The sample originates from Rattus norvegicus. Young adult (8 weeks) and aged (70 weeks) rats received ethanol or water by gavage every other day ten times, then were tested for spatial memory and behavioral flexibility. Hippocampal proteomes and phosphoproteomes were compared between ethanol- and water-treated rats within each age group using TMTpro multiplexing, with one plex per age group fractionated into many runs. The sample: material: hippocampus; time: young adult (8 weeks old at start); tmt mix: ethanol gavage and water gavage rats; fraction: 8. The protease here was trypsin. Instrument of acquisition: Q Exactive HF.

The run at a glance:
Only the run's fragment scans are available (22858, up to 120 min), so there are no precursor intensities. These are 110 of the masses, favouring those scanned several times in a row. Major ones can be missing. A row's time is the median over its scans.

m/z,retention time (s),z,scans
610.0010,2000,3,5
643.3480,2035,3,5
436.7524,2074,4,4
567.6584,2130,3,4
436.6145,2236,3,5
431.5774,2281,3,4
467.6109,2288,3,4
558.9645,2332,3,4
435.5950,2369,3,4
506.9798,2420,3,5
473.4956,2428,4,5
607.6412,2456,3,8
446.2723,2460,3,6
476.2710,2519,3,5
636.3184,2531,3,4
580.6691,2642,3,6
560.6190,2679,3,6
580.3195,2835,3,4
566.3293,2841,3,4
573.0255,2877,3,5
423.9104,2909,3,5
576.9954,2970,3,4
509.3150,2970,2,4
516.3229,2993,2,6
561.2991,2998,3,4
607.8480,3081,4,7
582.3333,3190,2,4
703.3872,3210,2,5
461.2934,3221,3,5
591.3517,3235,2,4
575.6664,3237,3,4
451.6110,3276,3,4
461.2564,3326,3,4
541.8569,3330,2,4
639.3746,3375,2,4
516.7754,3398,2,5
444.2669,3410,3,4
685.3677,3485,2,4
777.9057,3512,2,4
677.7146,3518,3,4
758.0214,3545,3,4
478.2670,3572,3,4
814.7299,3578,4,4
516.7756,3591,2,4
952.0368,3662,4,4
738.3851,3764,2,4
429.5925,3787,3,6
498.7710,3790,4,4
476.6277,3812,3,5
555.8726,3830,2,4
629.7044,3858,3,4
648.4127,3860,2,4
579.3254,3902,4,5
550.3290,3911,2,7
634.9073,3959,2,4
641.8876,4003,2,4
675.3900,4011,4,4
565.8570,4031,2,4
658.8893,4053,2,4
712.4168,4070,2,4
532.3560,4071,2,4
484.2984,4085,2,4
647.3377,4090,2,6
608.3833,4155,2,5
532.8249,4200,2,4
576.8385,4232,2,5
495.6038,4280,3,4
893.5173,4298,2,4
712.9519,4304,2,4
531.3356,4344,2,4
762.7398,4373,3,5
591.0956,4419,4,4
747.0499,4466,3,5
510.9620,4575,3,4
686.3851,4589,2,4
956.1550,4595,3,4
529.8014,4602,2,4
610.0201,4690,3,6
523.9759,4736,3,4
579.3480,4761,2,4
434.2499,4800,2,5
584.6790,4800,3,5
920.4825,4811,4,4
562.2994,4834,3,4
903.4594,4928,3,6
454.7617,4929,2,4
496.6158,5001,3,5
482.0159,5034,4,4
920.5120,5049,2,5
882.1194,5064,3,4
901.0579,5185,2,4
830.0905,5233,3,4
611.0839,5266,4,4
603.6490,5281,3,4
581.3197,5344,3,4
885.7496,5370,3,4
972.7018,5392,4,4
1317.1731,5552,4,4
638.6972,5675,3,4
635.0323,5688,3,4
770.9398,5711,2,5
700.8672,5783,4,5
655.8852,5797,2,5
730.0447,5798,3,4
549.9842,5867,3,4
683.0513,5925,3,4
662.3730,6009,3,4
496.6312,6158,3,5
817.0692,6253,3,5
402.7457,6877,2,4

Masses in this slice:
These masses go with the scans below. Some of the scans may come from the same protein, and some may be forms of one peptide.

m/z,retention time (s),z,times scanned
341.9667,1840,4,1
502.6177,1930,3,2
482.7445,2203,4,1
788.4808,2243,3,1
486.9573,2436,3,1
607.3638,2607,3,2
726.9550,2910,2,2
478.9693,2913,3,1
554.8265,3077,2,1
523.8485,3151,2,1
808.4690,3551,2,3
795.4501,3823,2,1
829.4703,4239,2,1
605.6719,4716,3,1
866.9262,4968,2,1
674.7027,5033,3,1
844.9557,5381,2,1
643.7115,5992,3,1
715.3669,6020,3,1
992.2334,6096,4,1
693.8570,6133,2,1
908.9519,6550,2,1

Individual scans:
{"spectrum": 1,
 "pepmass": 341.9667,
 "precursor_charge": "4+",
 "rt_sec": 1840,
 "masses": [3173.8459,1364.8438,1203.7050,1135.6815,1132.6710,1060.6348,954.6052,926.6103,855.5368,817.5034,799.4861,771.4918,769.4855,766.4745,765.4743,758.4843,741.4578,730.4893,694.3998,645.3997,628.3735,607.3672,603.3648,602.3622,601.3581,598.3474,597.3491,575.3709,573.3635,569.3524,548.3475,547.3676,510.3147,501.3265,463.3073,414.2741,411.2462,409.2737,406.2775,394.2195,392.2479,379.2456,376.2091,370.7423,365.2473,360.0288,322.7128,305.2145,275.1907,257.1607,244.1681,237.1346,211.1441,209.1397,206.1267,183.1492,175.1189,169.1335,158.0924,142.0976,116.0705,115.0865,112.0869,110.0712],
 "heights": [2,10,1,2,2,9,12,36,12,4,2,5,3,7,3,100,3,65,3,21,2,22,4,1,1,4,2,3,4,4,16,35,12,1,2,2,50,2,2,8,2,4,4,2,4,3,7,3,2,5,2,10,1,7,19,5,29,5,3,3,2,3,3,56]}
Call: [TMTpro]-SRPLPVHVR
Assignment confidence: near certain
From: Immunoglobulin superfamily member 8 (Igsf8, A0A8I6ANQ3)
Fragment matches:
175.1189 → y1
411.2462 → y3
206.1267 → y3(2+)
510.3147 → y4
607.3672 → y5
817.5034 → y7
392.2479 → b1
548.3475 → b2
645.3997 → b3
758.4843 → b4
855.5368 → b5
954.6052 → b6
158.0924 → y1-NH3
257.1607 → y2-NH3
394.2195 → y3-NH3
628.3735 → b3-NH3
741.4578 → b4-NH3
370.7423 → b4-H2O(2+)
730.4893 → a4
926.6103 → a6
1364.8438 → parent
183.1492 → int PL-CO
209.1397 → int VH-CO
211.1441 → int PL
237.1346 → int VH
110.0712 → Imm-H
112.0869 → Imm-R-NH3
305.2145 → intact tag

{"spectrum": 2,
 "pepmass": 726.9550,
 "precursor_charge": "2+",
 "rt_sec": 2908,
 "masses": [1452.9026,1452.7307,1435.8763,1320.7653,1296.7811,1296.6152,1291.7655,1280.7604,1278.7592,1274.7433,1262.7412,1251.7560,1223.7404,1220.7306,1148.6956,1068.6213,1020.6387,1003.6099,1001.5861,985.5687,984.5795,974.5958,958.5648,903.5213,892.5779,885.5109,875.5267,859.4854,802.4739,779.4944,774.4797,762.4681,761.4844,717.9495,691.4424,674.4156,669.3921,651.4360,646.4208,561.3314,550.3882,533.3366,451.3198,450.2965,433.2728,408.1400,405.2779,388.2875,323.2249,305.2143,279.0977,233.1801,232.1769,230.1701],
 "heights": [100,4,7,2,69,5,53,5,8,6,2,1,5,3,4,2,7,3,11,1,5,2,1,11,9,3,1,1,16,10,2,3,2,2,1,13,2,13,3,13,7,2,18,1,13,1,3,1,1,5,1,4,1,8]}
Call: [TMTpro]-QQLQTVK[TMTpro]
Assignment confidence: near certain
From: Calcium-dependent secretion activator 1 (Cadps, Q62717)
Fragment matches:
451.3198 → y1
550.3882 → y2
651.4360 → y3
779.4944 → y4
892.5779 → y5
1020.6387 → y6
433.2728 → b1
561.3314 → b2
674.4156 → b3
802.4739 → b4
903.5213 → b5
761.4844 → y4-H2O
762.4681 → y4-NH3
1003.6099 → y6-NH3
885.5109 → b5-H2O
984.5795 → b6-H2O
985.5687 → b6-NH3
405.2779 → a1
533.3366 → a2
646.4208 → a3
774.4797 → a4
875.5267 → a5
717.9495 → parent-H2O(2+)
1452.9026 → parent
305.2143 → intact tag

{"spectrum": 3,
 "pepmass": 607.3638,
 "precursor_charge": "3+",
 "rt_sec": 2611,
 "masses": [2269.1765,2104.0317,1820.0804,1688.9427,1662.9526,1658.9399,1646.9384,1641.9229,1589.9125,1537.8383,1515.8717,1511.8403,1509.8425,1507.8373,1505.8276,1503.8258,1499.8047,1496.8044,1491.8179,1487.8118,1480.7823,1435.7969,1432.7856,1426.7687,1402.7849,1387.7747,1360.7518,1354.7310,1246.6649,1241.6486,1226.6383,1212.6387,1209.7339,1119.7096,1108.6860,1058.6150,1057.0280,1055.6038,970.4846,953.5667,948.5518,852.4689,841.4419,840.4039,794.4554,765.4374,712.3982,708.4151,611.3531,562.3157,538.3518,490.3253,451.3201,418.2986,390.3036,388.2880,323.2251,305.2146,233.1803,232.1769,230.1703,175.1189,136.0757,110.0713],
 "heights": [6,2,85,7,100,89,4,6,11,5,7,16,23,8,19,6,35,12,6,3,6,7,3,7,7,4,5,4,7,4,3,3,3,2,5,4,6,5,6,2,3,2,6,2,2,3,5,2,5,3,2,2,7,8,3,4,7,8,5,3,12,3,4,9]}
Call: [TMTpro]-IK[TMTpro]EETC[Carbamidomethyl]K[TMTpro]
Assignment confidence: very likely
From: Dedicator of cytokinesis 2 (Dock2, A0A8I5ZRT6)
Fragment matches:
451.3201 → y1
611.3531 → y2
712.3982 → y3
841.4419 → y4
970.4846 → y5
1402.7849 → y6
418.2986 → b1
490.3253 → b3(2+)
1108.6860 → b4
1209.7339 → b5
390.3036 → a1
1820.0804 → parent
305.2146 → intact tag

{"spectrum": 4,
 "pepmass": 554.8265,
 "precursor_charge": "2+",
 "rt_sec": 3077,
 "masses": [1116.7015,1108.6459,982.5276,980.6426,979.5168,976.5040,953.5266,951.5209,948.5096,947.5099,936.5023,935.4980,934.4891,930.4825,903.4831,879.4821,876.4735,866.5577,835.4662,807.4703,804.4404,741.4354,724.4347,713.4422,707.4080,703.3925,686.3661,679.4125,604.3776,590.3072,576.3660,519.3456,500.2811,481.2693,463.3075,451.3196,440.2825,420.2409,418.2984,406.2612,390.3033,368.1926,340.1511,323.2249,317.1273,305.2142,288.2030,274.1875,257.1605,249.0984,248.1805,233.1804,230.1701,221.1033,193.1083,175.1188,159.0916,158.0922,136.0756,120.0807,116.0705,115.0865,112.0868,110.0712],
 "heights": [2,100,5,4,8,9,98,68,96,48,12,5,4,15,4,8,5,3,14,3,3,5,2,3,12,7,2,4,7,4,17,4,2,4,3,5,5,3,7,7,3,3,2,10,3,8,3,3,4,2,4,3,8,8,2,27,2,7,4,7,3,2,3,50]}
Call: [TMTpro]-TLGMQVR
Assignment confidence: very likely
From: Monoacylglycerol lipase ABHD6 (Abhd6, Q5XI64)
Fragment matches:
175.1188 → y1
274.1875 → y2
590.3072 → y5
703.3925 → y6
406.2612 → b1
519.3456 → b2
576.3660 → b3
707.4080 → b4
835.4662 → b5
158.0922 → y1-NH3
257.1605 → y2-NH3
686.3661 → y6-NH3
679.4125 → a4
807.4703 → a5
1108.6459 → parent
112.0868 → Imm-R-NH3
305.2142 → intact tag

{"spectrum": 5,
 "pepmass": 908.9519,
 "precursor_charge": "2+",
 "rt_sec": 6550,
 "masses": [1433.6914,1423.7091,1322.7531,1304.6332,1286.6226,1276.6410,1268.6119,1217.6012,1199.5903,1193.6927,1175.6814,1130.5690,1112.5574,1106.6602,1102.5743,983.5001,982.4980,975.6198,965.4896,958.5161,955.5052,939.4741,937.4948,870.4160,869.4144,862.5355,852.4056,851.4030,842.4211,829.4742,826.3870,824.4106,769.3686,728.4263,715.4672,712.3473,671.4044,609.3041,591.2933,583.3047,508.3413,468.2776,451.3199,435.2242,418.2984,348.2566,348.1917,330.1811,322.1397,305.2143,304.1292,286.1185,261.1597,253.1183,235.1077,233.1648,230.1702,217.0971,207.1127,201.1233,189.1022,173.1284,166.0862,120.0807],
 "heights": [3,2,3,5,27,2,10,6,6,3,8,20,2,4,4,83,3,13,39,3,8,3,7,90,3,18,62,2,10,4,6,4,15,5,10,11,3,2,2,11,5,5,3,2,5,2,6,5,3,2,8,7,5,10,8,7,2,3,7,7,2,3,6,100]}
Call: [TMTpro]-YDEGTLFSSFLSF
Assignment confidence: near certain
From: Calcium-dependent secretion activator 1 (Cadps, Q62717)
Fragment matches:
166.0862 → y1
253.1183 → y2
468.2776 → b1
583.3047 → b2
712.3473 → b3
769.3686 → b4
870.4160 → b5
983.5001 → b6
1130.5690 → b7
1217.6012 → b8
1304.6332 → b9
235.1077 → y2-H2O
348.1917 → y3-H2O
852.4056 → b5-H2O
965.4896 → b6-H2O
1112.5574 → b7-H2O
1199.5903 → b8-H2O
1286.6226 → b9-H2O
1433.6914 → b10-H2O
842.4211 → a5
955.5052 → a6
1102.5743 → a7
1276.6410 → a9
173.1284 → int LS-CO
201.1233 → int LS
233.1648 → int LF-CO
261.1597 → int LF
304.1292 → int FSS-H2O
322.1397 → int FSS
435.2242 → int LFSS
120.0807 → Imm-F
305.2143 → intact tag

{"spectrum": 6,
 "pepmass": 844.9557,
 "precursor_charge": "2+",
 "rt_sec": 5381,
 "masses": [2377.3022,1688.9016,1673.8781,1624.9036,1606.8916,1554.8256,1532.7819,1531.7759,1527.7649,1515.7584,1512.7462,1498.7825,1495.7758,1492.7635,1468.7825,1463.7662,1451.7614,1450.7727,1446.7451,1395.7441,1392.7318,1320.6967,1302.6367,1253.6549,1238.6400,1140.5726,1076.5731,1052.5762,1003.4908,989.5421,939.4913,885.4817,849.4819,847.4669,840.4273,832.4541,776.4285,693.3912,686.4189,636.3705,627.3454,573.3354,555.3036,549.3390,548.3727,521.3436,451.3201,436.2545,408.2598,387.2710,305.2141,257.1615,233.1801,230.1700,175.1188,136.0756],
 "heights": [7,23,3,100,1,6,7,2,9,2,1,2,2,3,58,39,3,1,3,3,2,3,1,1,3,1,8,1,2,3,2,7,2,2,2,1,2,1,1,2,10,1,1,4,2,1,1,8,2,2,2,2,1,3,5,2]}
Call: [TMTpro]-MISGM[Oxidation]YLGEIVR
Assignment confidence: very likely
From: Hexokinase-1 (Hk1, P05708) (or a close relative)
Fragment matches:
175.1188 → y1
387.2710 → y3
573.3354 → y5
686.4189 → y6
849.4819 → y7
1140.5726 → y10
1253.6549 → y11
436.2545 → b1
549.3390 → b2
636.3705 → b3
693.3912 → b4
840.4273 → b5
1003.4908 → b6
1302.6367 → b9
257.1615 → y2-NH3
832.4541 → y7-NH3
989.5421 → y9-CH4SO
1076.5731 → y10-CH4SO
776.4285 → b5-CH4SO
939.4913 → b6-CH4SO
1052.5762 → b7-CH4SO
1238.6400 → b9-CH4SO
408.2598 → a1
521.3436 → a2
1688.9016 → parent
136.0756 → Imm-Y
305.2141 → intact tag

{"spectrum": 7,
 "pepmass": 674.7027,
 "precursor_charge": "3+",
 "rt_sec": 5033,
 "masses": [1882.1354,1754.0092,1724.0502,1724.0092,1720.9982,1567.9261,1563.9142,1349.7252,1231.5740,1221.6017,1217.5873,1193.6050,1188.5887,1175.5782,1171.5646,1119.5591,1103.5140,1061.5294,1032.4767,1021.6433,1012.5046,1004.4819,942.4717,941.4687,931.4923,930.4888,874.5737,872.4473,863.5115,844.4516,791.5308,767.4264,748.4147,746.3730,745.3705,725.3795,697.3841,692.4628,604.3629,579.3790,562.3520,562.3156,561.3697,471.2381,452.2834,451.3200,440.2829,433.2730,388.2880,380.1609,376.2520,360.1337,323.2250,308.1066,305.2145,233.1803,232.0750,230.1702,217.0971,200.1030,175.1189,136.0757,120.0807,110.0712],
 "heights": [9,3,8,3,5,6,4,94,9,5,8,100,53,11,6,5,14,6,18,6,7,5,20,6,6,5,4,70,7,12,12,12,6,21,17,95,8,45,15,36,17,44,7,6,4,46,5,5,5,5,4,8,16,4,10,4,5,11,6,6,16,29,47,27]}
Call: [TMTpro]-GAEYFC[Carbamidomethyl]AQVLQK[TMTpro]
Assignment confidence: near certain
From: Cytoplasmic linker associated protein 2 (Clasp2, A0A8I5ZKF9)
Fragment matches:
451.3200 → y1
579.3790 → y2
692.4628 → y3
791.5308 → y4
433.2730 → b2
562.3156 → b3
725.3795 → b4
872.4473 → b5
1032.4767 → b6
1103.5140 → b7
1231.5740 → b8
561.3697 → y2-H2O
562.3520 → y2-NH3
697.3841 → a4
844.4516 → a5
1004.4819 → a6
200.1030 → int AQ
232.0750 → int C[Carbamidomethyl]A
308.1066 → int FC[Carbamidomethyl]
360.1337 → int C[Carbamidomethyl]AQ
120.0807 → Imm-F
136.0757 → Imm-Y
305.2145 → intact tag

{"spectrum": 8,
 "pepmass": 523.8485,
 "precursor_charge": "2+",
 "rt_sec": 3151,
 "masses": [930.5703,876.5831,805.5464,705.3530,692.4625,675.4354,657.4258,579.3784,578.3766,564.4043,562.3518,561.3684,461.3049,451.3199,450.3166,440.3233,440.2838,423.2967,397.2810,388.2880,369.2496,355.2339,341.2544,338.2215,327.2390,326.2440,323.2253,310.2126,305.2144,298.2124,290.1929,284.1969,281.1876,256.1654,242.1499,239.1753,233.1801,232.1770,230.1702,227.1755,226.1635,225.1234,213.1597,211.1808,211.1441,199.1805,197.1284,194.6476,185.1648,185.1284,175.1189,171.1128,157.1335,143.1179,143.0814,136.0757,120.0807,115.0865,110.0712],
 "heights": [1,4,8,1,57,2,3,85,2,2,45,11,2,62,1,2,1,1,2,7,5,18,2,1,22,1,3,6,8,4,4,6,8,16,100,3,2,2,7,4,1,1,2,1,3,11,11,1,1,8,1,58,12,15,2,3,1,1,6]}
Call: VAALIQK[TMTpro]
Assignment confidence: near certain
From: Bleomycin hydrolase (Blmh, P70645)
Fragment matches:
451.3199 → y1
579.3784 → y2
692.4625 → y3
805.5464 → y4
876.5831 → y5
171.1128 → b2
242.1499 → b3
355.2339 → b4
561.3684 → y2-H2O
562.3518 → y2-NH3
675.4354 → y3-NH3
143.1179 → a2
327.2390 → a4
115.0865 → int AA-CO
143.0814 → int AA
157.1335 → int AL-CO
185.1284 → int AL
199.1805 → int LI-CO
227.1755 → int LI
256.1654 → int AAL
298.2124 → int ALI
369.2496 → int AALI
305.2144 → intact tag

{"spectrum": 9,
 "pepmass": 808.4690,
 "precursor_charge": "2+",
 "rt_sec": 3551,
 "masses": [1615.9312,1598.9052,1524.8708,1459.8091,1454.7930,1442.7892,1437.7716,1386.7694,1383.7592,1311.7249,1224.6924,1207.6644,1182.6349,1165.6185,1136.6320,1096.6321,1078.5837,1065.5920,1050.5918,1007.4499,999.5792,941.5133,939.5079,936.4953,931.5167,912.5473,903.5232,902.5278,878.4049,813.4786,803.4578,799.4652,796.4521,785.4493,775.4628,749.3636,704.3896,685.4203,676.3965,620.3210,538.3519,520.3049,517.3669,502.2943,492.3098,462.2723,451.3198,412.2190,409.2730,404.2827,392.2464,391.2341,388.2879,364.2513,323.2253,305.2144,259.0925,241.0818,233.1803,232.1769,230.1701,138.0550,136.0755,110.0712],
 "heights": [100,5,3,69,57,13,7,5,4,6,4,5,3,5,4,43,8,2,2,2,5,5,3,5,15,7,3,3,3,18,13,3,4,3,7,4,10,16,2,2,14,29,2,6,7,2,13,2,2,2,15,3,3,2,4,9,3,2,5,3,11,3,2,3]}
Call: [TMTpro]-SQPSVQFSK[TMTpro]
Assignment confidence: near certain
From: Family with sequence similarity 171, member B (Fam171b, D3ZTG3)
Fragment matches:
451.3198 → y1
538.3519 → y2
685.4203 → y3
813.4786 → y4
912.5473 → y5
999.5792 → y6
1096.6321 → y7
1224.6924 → y8
392.2464 → b1
520.3049 → b2
704.3896 → b4
803.4578 → b5
931.5167 → b6
1078.5837 → b7
1165.6185 → b8
796.4521 → y4-NH3
1207.6644 → y8-NH3
502.2943 → b2-H2O
785.4493 → b5-H2O
364.2513 → a1
492.3098 → a2
676.3965 → a4
775.4628 → a5
903.5232 → a6
1050.5918 → a7
799.4652 → parent-H2O(2+)
1615.9312 → parent
412.2190 → int QPSV
305.2144 → intact tag

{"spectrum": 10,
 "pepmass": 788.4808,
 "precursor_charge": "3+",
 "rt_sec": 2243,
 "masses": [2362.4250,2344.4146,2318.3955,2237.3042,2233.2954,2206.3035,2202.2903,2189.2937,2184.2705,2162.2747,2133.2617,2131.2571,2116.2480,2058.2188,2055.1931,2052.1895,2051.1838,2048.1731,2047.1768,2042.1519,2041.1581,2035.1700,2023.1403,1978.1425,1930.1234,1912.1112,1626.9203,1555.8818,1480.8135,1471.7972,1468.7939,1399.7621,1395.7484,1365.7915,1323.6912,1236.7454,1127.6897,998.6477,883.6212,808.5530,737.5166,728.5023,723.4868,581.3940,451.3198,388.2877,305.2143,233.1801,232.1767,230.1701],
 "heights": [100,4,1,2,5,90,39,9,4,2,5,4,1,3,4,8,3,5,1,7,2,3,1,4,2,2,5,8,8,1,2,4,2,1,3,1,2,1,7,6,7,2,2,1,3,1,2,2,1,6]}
Call: [TMTpro]-K[TMTpro]APTTEEDK[TMTpro]K[TMTpro]
Assignment confidence: very likely
From: Eukaryotic translation initiation factor 3 subunit C (Eif3c, B5DFC8)
Fragment matches:
451.3198 → y1
883.6212 → y2
998.6477 → y3
1127.6897 → y4
1555.8818 → y8
1626.9203 → y9
737.5166 → b1
808.5530 → b2
1236.7454 → b6
1365.7915 → b7
1480.8135 → b8
305.2143 → intact tag

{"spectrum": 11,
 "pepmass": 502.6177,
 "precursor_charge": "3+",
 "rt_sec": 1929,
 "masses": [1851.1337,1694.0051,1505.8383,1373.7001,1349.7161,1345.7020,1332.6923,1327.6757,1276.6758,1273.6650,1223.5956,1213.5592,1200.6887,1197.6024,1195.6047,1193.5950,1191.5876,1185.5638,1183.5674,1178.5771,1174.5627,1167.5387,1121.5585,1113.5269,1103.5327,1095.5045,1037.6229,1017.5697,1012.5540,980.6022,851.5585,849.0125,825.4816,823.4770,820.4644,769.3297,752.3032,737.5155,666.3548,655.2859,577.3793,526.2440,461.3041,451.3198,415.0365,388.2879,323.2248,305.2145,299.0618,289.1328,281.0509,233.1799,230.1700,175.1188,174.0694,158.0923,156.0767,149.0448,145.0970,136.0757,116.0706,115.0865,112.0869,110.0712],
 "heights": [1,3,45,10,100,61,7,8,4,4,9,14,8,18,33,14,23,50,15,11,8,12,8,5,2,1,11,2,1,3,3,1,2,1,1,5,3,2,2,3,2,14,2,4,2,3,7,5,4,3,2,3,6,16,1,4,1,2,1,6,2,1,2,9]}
Call: [TMTpro]-K[TMTpro]NEGYMR
Assignment confidence: very likely
From: Eukaryotic translation initiation factor 3 subunit C (Eif3c, B5DFC8)
Fragment matches:
175.1188 → y1
526.2440 → y4
655.2859 → y5
769.3297 → y6
737.5155 → b1
851.5585 → b2
980.6022 → b3
1037.6229 → b4
1200.6887 → b5
158.0923 → y1-NH3
289.1328 → y2-NH3
752.3032 → y6-NH3
1505.8383 → parent
112.0869 → Imm-R-NH3
136.0757 → Imm-Y
305.2145 → intact tag

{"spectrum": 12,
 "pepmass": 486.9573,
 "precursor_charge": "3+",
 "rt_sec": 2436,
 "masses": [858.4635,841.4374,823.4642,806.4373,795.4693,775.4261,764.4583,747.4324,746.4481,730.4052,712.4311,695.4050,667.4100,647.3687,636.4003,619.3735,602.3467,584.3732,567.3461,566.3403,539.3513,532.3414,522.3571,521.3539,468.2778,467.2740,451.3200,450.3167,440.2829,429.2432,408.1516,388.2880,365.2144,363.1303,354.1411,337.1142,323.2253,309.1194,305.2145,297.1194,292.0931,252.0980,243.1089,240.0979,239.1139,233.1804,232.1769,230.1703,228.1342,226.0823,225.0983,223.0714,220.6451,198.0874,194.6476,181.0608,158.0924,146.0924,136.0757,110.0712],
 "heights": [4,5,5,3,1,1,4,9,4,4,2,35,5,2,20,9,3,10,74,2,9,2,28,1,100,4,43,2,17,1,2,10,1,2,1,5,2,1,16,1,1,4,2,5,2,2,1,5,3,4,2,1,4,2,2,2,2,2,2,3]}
Call: [TMTpro]-YVQQNAK[TMTpro]
Assignment confidence: near certain
From: Catechol O-methyltransferase (Comt, P22734)
Fragment matches:
451.3200 → y1
522.3571 → y2
636.4003 → y3
764.4583 → y4
468.2778 → b1
567.3461 → b2
695.4050 → b3
823.4642 → b4
619.3735 → y3-NH3
746.4481 → y4-H2O
747.4324 → y4-NH3
806.4373 → b4-NH3
440.2829 → a1
539.3513 → a2
667.4100 → a3
795.4693 → a4
228.1342 → int VQ
243.1089 → int QN
136.0757 → Imm-Y
305.2145 → intact tag

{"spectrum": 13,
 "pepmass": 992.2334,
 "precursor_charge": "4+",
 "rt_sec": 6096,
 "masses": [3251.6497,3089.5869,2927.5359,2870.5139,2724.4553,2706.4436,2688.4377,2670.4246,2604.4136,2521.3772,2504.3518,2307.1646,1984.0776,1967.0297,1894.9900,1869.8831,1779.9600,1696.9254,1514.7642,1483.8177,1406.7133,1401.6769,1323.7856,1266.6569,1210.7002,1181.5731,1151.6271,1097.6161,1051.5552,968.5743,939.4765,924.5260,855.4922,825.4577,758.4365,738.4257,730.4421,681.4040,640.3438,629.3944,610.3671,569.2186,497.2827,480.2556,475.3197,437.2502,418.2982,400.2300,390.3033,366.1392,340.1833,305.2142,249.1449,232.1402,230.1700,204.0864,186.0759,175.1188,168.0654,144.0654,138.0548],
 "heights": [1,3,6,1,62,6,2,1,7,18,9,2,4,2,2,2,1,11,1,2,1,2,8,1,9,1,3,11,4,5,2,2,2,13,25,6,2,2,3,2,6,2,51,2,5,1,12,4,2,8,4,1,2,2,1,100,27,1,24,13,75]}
Call: [TMTpro]-IGPGEPLELLC[Carbamidomethyl]N[Glycan:HexNAc4Hex3Fuc1]VSGALPPAGR
Assignment confidence: very likely
From: Immunoglobulin superfamily member 8 (Igsf8, A0A8I6ANQ3)
Fragment matches:
175.1188 → y1
232.1402 → y2
400.2300 → y4
497.2827 → y5
249.1449 → y5(2+)
610.3671 → y6
681.4040 → y7
738.4257 → y8
825.4577 → y9
924.5260 → y10
418.2982 → b1
475.3197 → b2
629.3944 → b4
758.4365 → b5
855.4922 → b6
968.5743 → b7
1097.6161 → b8
1210.7002 → b9
1323.7856 → b10
1483.8177 → b11
1696.9254 → b13
480.2556 → y5-NH3
1181.5731 → y12-NH3
1894.9900 → b16-NH3
390.3033 → a1
730.4421 → a5
138.0548 → ox HexNAc fragment
144.0654 → ox HexNAc fragment
168.0654 → ox HexNAc-2H2O
186.0759 → ox HexNAc-H2O
204.0864 → ox HexNAc
366.1392 → ox HexHexNAc
2521.3772 → Y0
2724.4553 → Y1
2870.5139 → Y1+Fuc
2927.5359 → Y2
3089.5869 → Y3
3251.6497 → Y4
305.2142 → intact tag

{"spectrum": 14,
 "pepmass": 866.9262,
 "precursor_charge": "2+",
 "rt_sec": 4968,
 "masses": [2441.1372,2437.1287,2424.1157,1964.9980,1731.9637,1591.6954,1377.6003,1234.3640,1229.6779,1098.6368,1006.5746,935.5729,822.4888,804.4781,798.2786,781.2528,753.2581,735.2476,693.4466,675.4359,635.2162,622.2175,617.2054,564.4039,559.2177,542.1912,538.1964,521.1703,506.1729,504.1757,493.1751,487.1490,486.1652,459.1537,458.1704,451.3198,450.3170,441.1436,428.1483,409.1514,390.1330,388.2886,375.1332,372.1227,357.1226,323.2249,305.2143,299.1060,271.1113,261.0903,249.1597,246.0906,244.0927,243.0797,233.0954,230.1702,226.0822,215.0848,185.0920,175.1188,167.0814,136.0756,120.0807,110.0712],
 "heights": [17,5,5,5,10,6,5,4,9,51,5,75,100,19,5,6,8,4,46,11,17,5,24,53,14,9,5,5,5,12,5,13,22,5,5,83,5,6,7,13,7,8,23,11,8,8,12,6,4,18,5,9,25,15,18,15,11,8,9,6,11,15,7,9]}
Call: EMENMYIEELK[TMTpro]
Assignment confidence: near certain
From: Calcium-dependent secretion activator 1 (Cadps, Q62717)
Fragment matches:
451.3198 → y1
564.4039 → y2
693.4466 → y3
822.4888 → y4
935.5729 → y5
1098.6368 → y6
1229.6779 → y7
261.0903 → b2
390.1330 → b3
504.1757 → b4
635.2162 → b5
798.2786 → b6
675.4359 → y3-H2O
804.4781 → y4-H2O
243.0797 → b2-H2O
372.1227 → b3-H2O
486.1652 → b4-H2O
487.1490 → b4-NH3
617.2054 → b5-H2O
781.2528 → b6-NH3
233.0954 → a2
226.0822 → int EN-H2O
244.0927 → int EN
246.0906 → int NM
357.1226 → int MEN-H2O
375.1332 → int MEN
409.1514 → int NMY
506.1729 → int MENM
538.1964 → int ENMY
136.0756 → Imm-Y
305.2143 → intact tag

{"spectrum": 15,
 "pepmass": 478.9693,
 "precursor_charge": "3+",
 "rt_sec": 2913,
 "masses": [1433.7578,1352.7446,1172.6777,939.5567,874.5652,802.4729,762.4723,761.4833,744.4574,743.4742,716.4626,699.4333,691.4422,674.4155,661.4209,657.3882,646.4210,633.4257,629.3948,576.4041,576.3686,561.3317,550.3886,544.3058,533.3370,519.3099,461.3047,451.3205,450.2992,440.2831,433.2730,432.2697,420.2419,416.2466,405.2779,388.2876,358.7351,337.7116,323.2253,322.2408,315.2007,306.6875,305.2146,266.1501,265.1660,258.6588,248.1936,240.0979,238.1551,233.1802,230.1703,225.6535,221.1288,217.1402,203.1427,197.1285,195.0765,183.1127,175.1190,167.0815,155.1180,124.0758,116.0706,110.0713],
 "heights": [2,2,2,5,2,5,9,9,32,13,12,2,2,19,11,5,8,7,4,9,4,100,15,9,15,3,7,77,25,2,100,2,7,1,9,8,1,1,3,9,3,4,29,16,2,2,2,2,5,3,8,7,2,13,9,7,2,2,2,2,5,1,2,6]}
Against scan 2, this peptide measures about 18.01 Da lighter. Shared peaks include that scan's b1, b2, b3, b4, y1 and y2. Shifted by that mass: that scan's y3 to 633.4257, y4 to 761.4833, y5 to 874.5652.
Call: [TMTpro]-QQLQT[Dehydrated]VK[TMTpro]
Assignment confidence: very likely
From: Calcium-dependent secretion activator 1 (Cadps, Q62717)
Fragment matches:
451.3205 → y1
550.3886 → y2
633.4257 → y3
761.4833 → y4
874.5652 → y5
433.2730 → b1
561.3317 → b2
674.4155 → b3
802.4729 → b4
743.4742 → y4-H2O
744.4574 → y4-NH3
544.3058 → b2-NH3
657.3882 → b3-NH3
405.2779 → a1
533.3370 → a2
646.4210 → a3
155.1180 → int T[Dehydrated]V-CO
183.1127 → int T[Dehydrated]V
305.2146 → intact tag

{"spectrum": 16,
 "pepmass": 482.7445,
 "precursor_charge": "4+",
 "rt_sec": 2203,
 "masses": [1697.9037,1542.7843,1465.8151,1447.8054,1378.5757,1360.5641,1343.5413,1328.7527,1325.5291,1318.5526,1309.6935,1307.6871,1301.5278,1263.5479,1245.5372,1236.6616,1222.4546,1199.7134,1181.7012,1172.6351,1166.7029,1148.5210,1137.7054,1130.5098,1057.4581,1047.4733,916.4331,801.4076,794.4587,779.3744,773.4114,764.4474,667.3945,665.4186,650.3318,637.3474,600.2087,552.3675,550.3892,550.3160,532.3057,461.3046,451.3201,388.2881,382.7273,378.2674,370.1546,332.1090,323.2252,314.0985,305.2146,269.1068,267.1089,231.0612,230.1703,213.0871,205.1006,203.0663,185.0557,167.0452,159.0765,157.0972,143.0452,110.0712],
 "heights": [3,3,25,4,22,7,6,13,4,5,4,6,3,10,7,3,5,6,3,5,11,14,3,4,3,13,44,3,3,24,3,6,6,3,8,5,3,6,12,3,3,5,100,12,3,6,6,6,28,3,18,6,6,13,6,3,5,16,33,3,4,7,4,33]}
Call: [TMTpro]-DDTMHETEDVK[TMTpro]
Assignment confidence: very likely
From: Cytochrome b-c1 complex subunit 7 (Uqcrb, K3W4V0)
Fragment matches:
451.3201 → y1
550.3892 → y2
665.4186 → y3
794.4587 → y4
1263.5479 → b8
1378.5757 → b9
1245.5372 → b8-H2O
1360.5641 → b9-H2O
370.1546 → int TMH
110.0712 → Imm-H
305.2146 → intact tag

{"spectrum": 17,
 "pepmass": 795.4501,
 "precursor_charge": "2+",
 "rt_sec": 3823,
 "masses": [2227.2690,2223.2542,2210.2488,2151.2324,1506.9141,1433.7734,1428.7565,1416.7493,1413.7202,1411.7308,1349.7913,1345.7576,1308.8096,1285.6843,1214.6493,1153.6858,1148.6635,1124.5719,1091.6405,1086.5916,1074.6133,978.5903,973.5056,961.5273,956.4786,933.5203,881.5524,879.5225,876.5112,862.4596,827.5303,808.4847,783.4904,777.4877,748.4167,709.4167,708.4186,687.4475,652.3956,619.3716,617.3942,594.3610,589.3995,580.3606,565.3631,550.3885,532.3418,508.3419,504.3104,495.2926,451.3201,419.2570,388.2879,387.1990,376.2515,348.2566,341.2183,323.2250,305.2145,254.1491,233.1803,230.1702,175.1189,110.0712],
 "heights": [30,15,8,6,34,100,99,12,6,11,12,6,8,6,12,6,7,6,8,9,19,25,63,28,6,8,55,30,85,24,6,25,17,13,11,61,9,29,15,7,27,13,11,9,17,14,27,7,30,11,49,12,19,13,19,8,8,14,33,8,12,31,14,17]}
Call: [TMTpro]-AQIPIVGSNGSSR
Assignment confidence: very likely
From: Sodium- and chloride-dependent glycine transporter 1 (Slc6a9, P28572)
Fragment matches:
175.1189 → y1
973.5056 → y10
1086.5916 → y11
1214.6493 → y12
376.2515 → b1
504.3104 → b2
617.3942 → b3
827.5303 → b5
956.4786 → y10-NH3
348.2566 → a1
589.3995 → a3
305.2145 → intact tag

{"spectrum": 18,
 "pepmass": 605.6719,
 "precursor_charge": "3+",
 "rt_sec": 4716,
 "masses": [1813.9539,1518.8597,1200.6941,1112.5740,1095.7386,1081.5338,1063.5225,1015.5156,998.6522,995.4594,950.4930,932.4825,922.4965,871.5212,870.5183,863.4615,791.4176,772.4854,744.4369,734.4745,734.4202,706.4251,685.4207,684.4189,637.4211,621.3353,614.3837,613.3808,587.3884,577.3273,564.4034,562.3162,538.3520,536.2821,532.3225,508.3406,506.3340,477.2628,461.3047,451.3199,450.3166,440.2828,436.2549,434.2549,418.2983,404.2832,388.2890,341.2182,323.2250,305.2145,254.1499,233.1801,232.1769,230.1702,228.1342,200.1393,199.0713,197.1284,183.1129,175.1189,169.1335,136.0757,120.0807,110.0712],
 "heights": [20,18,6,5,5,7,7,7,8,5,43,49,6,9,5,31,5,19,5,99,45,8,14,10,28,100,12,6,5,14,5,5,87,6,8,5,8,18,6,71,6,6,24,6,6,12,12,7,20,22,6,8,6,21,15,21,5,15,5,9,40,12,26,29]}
Call: [TMTpro]-MANLESMPVSK[TMTpro]
Assignment confidence: near certain
From: Calcium-dependent secretion activator 1 (Cadps, Q62717)
Fragment matches:
451.3199 → y1
538.3520 → y2
637.4211 → y3
734.4745 → y4
436.2549 → b1
621.3353 → b3
734.4202 → b4
863.4615 → b5
950.4930 → b6
1081.5338 → b7
932.4825 → b6-H2O
1063.5225 → b7-H2O
706.4251 → a4
922.4965 → a6
169.1335 → int PV-CO
197.1284 → int PV
200.1393 → int NL-CO
228.1342 → int NL
305.2145 → intact tag

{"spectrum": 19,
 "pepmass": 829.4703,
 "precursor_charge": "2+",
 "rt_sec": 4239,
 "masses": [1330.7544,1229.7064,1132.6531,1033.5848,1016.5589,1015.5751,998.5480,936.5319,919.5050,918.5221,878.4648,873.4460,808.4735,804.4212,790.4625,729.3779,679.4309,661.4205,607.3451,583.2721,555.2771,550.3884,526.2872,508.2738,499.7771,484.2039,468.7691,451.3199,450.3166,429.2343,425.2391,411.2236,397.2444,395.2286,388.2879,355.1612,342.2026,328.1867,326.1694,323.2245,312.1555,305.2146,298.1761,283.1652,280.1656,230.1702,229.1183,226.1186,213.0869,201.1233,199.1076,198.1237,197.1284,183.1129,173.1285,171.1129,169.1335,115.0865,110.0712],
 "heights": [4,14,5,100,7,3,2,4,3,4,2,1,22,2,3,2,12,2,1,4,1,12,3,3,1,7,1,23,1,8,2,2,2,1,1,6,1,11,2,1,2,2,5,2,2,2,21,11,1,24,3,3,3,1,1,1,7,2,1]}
Call: DIVTPVPQEEVK[TMTpro]
Assignment confidence: near certain
From: Calcium-dependent secretion activator 1 (Cadps, Q62717)
Fragment matches:
451.3199 → y1
550.3884 → y2
679.4309 → y3
808.4735 → y4
936.5319 → y5
1033.5848 → y6
1132.6531 → y7
1229.7064 → y8
1330.7544 → y9
229.1183 → b2
328.1867 → b3
429.2343 → b4
526.2872 → b5
661.4205 → y3-H2O
790.4625 → y4-H2O
918.5221 → y5-H2O
919.5050 → y5-NH3
1015.5751 → y6-H2O
1016.5589 → y6-NH3
411.2236 → b4-H2O
508.2738 → b5-H2O
607.3451 → b6-H2O
201.1233 → a2
169.1335 → int PV-CO
171.1129 → int TP-CO
197.1284 → int PV
198.1237 → int PQ-CO
199.1076 → int TP
226.1186 → int PQ
280.1656 → int VTP-H2O
298.1761 → int VTP
355.1612 → int PQE
395.2286 → int TPVP
397.2444 → int VTPV
484.2039 → int PQEE
583.2721 → int PQEEV
305.2146 → intact tag

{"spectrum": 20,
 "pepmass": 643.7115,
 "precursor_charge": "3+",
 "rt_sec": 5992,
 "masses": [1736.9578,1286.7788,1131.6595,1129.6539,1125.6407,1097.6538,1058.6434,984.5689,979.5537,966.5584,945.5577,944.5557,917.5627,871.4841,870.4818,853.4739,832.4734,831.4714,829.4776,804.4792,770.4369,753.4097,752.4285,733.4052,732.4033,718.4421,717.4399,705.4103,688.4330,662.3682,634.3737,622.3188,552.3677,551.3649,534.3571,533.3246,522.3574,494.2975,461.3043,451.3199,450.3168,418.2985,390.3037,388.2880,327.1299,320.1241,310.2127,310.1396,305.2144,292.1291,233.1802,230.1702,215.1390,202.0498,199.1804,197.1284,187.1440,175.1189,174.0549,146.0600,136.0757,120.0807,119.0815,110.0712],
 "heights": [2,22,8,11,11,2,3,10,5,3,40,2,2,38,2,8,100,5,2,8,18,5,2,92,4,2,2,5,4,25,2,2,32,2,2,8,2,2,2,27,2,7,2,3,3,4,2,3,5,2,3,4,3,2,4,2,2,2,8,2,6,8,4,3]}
Call: [TMTpro]-IDEAVLITW[Dioxidation]TK[TMTpro]
Assignment confidence: very likely
From: Hexokinase-1 (Hk1, P05708)
Fragment matches:
451.3199 → y1
552.3677 → y2
770.4369 → y3
871.4841 → y4
984.5689 → y5
1097.6538 → y6
418.2985 → b1
533.3246 → b2
662.3682 → b3
733.4052 → b4
832.4734 → b5
945.5577 → b6
1058.6434 → b7
534.3571 → y2-H2O
752.4285 → y3-H2O
753.4097 → y3-NH3
853.4739 → y4-H2O
966.5584 → y5-H2O
390.3037 → a1
705.4103 → a4
804.4792 → a5
917.5627 → a6
187.1440 → int IT-CO
197.1284 → int IT-H2O
215.1390 → int IT
292.1291 → int TW[Dioxidation]-CO
320.1241 → int TW[Dioxidation]
305.2144 → intact tag

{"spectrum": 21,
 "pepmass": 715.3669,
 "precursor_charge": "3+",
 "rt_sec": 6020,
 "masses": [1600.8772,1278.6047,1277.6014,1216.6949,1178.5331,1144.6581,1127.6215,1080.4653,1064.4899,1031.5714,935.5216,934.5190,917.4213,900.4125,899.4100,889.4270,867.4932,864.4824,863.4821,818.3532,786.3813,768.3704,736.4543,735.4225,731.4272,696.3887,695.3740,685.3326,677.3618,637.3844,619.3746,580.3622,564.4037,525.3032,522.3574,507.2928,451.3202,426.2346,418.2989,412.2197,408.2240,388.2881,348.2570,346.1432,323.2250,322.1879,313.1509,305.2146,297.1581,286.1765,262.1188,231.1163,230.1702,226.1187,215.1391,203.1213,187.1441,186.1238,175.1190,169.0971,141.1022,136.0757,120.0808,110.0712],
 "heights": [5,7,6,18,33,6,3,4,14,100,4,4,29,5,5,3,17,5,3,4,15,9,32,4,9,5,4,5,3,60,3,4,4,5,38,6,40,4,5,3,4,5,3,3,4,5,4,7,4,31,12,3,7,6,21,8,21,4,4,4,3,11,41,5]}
Call: VPQSIC[Carbamidomethyl]TMFNVMVDAK[TMTpro]
Assignment confidence: near certain
From: Calcium-dependent secretion activator 1 (Cadps, Q62717)
Fragment matches:
451.3202 → y1
522.3574 → y2
637.3844 → y3
736.4543 → y4
867.4932 → y5
412.2197 → b4
525.3032 → b5
685.3326 → b6
786.3813 → b7
917.4213 → b8
1064.4899 → b9
1178.5331 → b10
1277.6014 → b11
619.3746 → y3-H2O
507.2928 → b5-H2O
768.3704 → b7-H2O
899.4100 → b8-H2O
889.4270 → a8
203.1213 → int VM-CO
226.1187 → int PQ
231.1163 → int VM
262.1188 → int FN
313.1509 → int PQS
346.1432 → int MVD
426.2346 → int PQSI
120.0808 → Imm-F
305.2146 → intact tag
900.4125 → b8-H2O 13C
1278.6047 → b11 13C

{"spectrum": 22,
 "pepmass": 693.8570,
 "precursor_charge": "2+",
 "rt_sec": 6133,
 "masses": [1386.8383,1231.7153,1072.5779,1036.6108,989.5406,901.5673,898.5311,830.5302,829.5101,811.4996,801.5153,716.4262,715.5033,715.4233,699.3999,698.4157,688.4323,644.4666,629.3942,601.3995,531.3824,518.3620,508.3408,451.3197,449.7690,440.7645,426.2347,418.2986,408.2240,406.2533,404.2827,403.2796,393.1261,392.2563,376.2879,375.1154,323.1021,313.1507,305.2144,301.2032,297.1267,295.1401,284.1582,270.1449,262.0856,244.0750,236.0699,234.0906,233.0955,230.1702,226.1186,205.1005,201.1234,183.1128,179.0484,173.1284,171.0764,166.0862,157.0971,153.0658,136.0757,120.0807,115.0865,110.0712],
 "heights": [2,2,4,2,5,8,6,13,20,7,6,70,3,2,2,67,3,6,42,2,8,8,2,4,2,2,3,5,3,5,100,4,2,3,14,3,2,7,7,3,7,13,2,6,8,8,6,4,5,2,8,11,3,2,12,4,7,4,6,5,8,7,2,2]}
Call: [TMTpro]-VPQSIC[Carbamidomethyl]TMF
Assignment confidence: near certain
From: Calcium-dependent secretion activator 1 (Cadps, Q62717)
Fragment matches:
166.0862 → y1
297.1267 → y2
404.2827 → b1
629.3942 → b3
716.4262 → b4
829.5101 → b5
989.5406 → b6
698.4157 → b4-H2O
699.3999 → b4-NH3
811.4996 → b5-H2O
1072.5779 → b7-H2O
376.2879 → a1
601.3995 → a3
688.4323 → a4
801.5153 → a5
173.1284 → int SI-CO
183.1128 → int SI-H2O
201.1234 → int SI
205.1005 → int TM-CO
226.1186 → int PQ
233.0955 → int TM
234.0906 → int C[Carbamidomethyl]T-CO
244.0750 → int C[Carbamidomethyl]T-H2O
262.0856 → int C[Carbamidomethyl]T
295.1401 → int PQS-H2O
313.1507 → int PQS
375.1154 → int C[Carbamidomethyl]TM-H2O
393.1261 → int C[Carbamidomethyl]TM
426.2347 → int PQSI
120.0807 → Imm-F
305.2144 → intact tag

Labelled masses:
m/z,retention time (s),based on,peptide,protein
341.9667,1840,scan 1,[TMTpro]-SRPLPVHVR,Igsf8
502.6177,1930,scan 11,[TMTpro]-K[TMTpro]NEGYMR,Eif3c
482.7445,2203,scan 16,[TMTpro]-DDTMHETEDVK[TMTpro],Uqcrb
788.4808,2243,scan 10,[TMTpro]-K[TMTpro]APTTEEDK[TMTpro]K[TMTpro],Eif3c
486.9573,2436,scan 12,[TMTpro]-YVQQNAK[TMTpro],Comt
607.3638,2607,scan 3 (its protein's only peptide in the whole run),[TMTpro]-IK[TMTpro]EETC[Carbamidomethyl]K[TMTpro],Dock2 (rests on one peptide)
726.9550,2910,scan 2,[TMTpro]-QQLQTVK[TMTpro],Cadps
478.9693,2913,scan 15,[TMTpro]-QQLQT[Dehydrated]VK[TMTpro],Cadps
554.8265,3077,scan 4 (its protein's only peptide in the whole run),[TMTpro]-TLGMQVR,Abhd6 (rests on one peptide)
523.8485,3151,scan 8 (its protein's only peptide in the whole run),VAALIQK[TMTpro],Blmh (rests on one peptide)
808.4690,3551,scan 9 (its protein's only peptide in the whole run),[TMTpro]-SQPSVQFSK[TMTpro],Fam171b (rests on one peptide)
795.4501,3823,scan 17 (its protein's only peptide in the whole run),[TMTpro]-AQIPIVGSNGSSR,Slc6a9 (rests on one peptide)
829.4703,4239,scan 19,DIVTPVPQEEVK[TMTpro],Cadps
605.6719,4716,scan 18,[TMTpro]-MANLESMPVSK[TMTpro],Cadps
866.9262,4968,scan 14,EMENMYIEELK[TMTpro],Cadps
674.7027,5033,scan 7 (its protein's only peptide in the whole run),[TMTpro]-GAEYFC[Carbamidomethyl]AQVLQK[TMTpro],Clasp2 (rests on one peptide)
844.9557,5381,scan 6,[TMTpro]-MISGM[Oxidation]YLGEIVR,Hk1 (or a close relative)
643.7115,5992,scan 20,[TMTpro]-IDEAVLITW[Dioxidation]TK[TMTpro],Hk1
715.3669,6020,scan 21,VPQSIC[Carbamidomethyl]TMFNVMVDAK[TMTpro],Cadps
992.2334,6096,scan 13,[TMTpro]-IGPGEPLELLC[Carbamidomethyl]N[Glycan:HexNAc4Hex3Fuc1]VSGALPPAGR,Igsf8
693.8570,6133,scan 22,[TMTpro]-VPQSIC[Carbamidomethyl]TMF,Cadps
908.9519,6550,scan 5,[TMTpro]-YDEGTLFSSFLSF,Cadps

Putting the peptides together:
- Scans 1 and 13: 2 peptides of Immunoglobulin superfamily member 8 (Igsf8, A0A8I6ANQ3). These scans cover residues 364-385 and 475-483 of its 661 residues.
- Scans 2, 5, 14, 15, 18, 19, 21 and 22: 7 peptides of Calcium-dependent secretion activator 1 (Cadps, Q62717). These scans cover residues 149-155, 332-342, 349-359, 822-833, 1066-1081 and 1135-1147 of its 1289 residues.
- Scans 6 and 20: 2 peptides of Hexokinase-1 (Hk1, P05708). These scans cover residues 163-173 and 744-755 of its 918 residues. 1 of the peptides could also come from a close relative.
- Scans 10 and 11: 2 peptides of Eukaryotic translation initiation factor 3 subunit C (Eif3c, B5DFC8). These scans cover residues 257-266 and 892-898 of its 911 residues.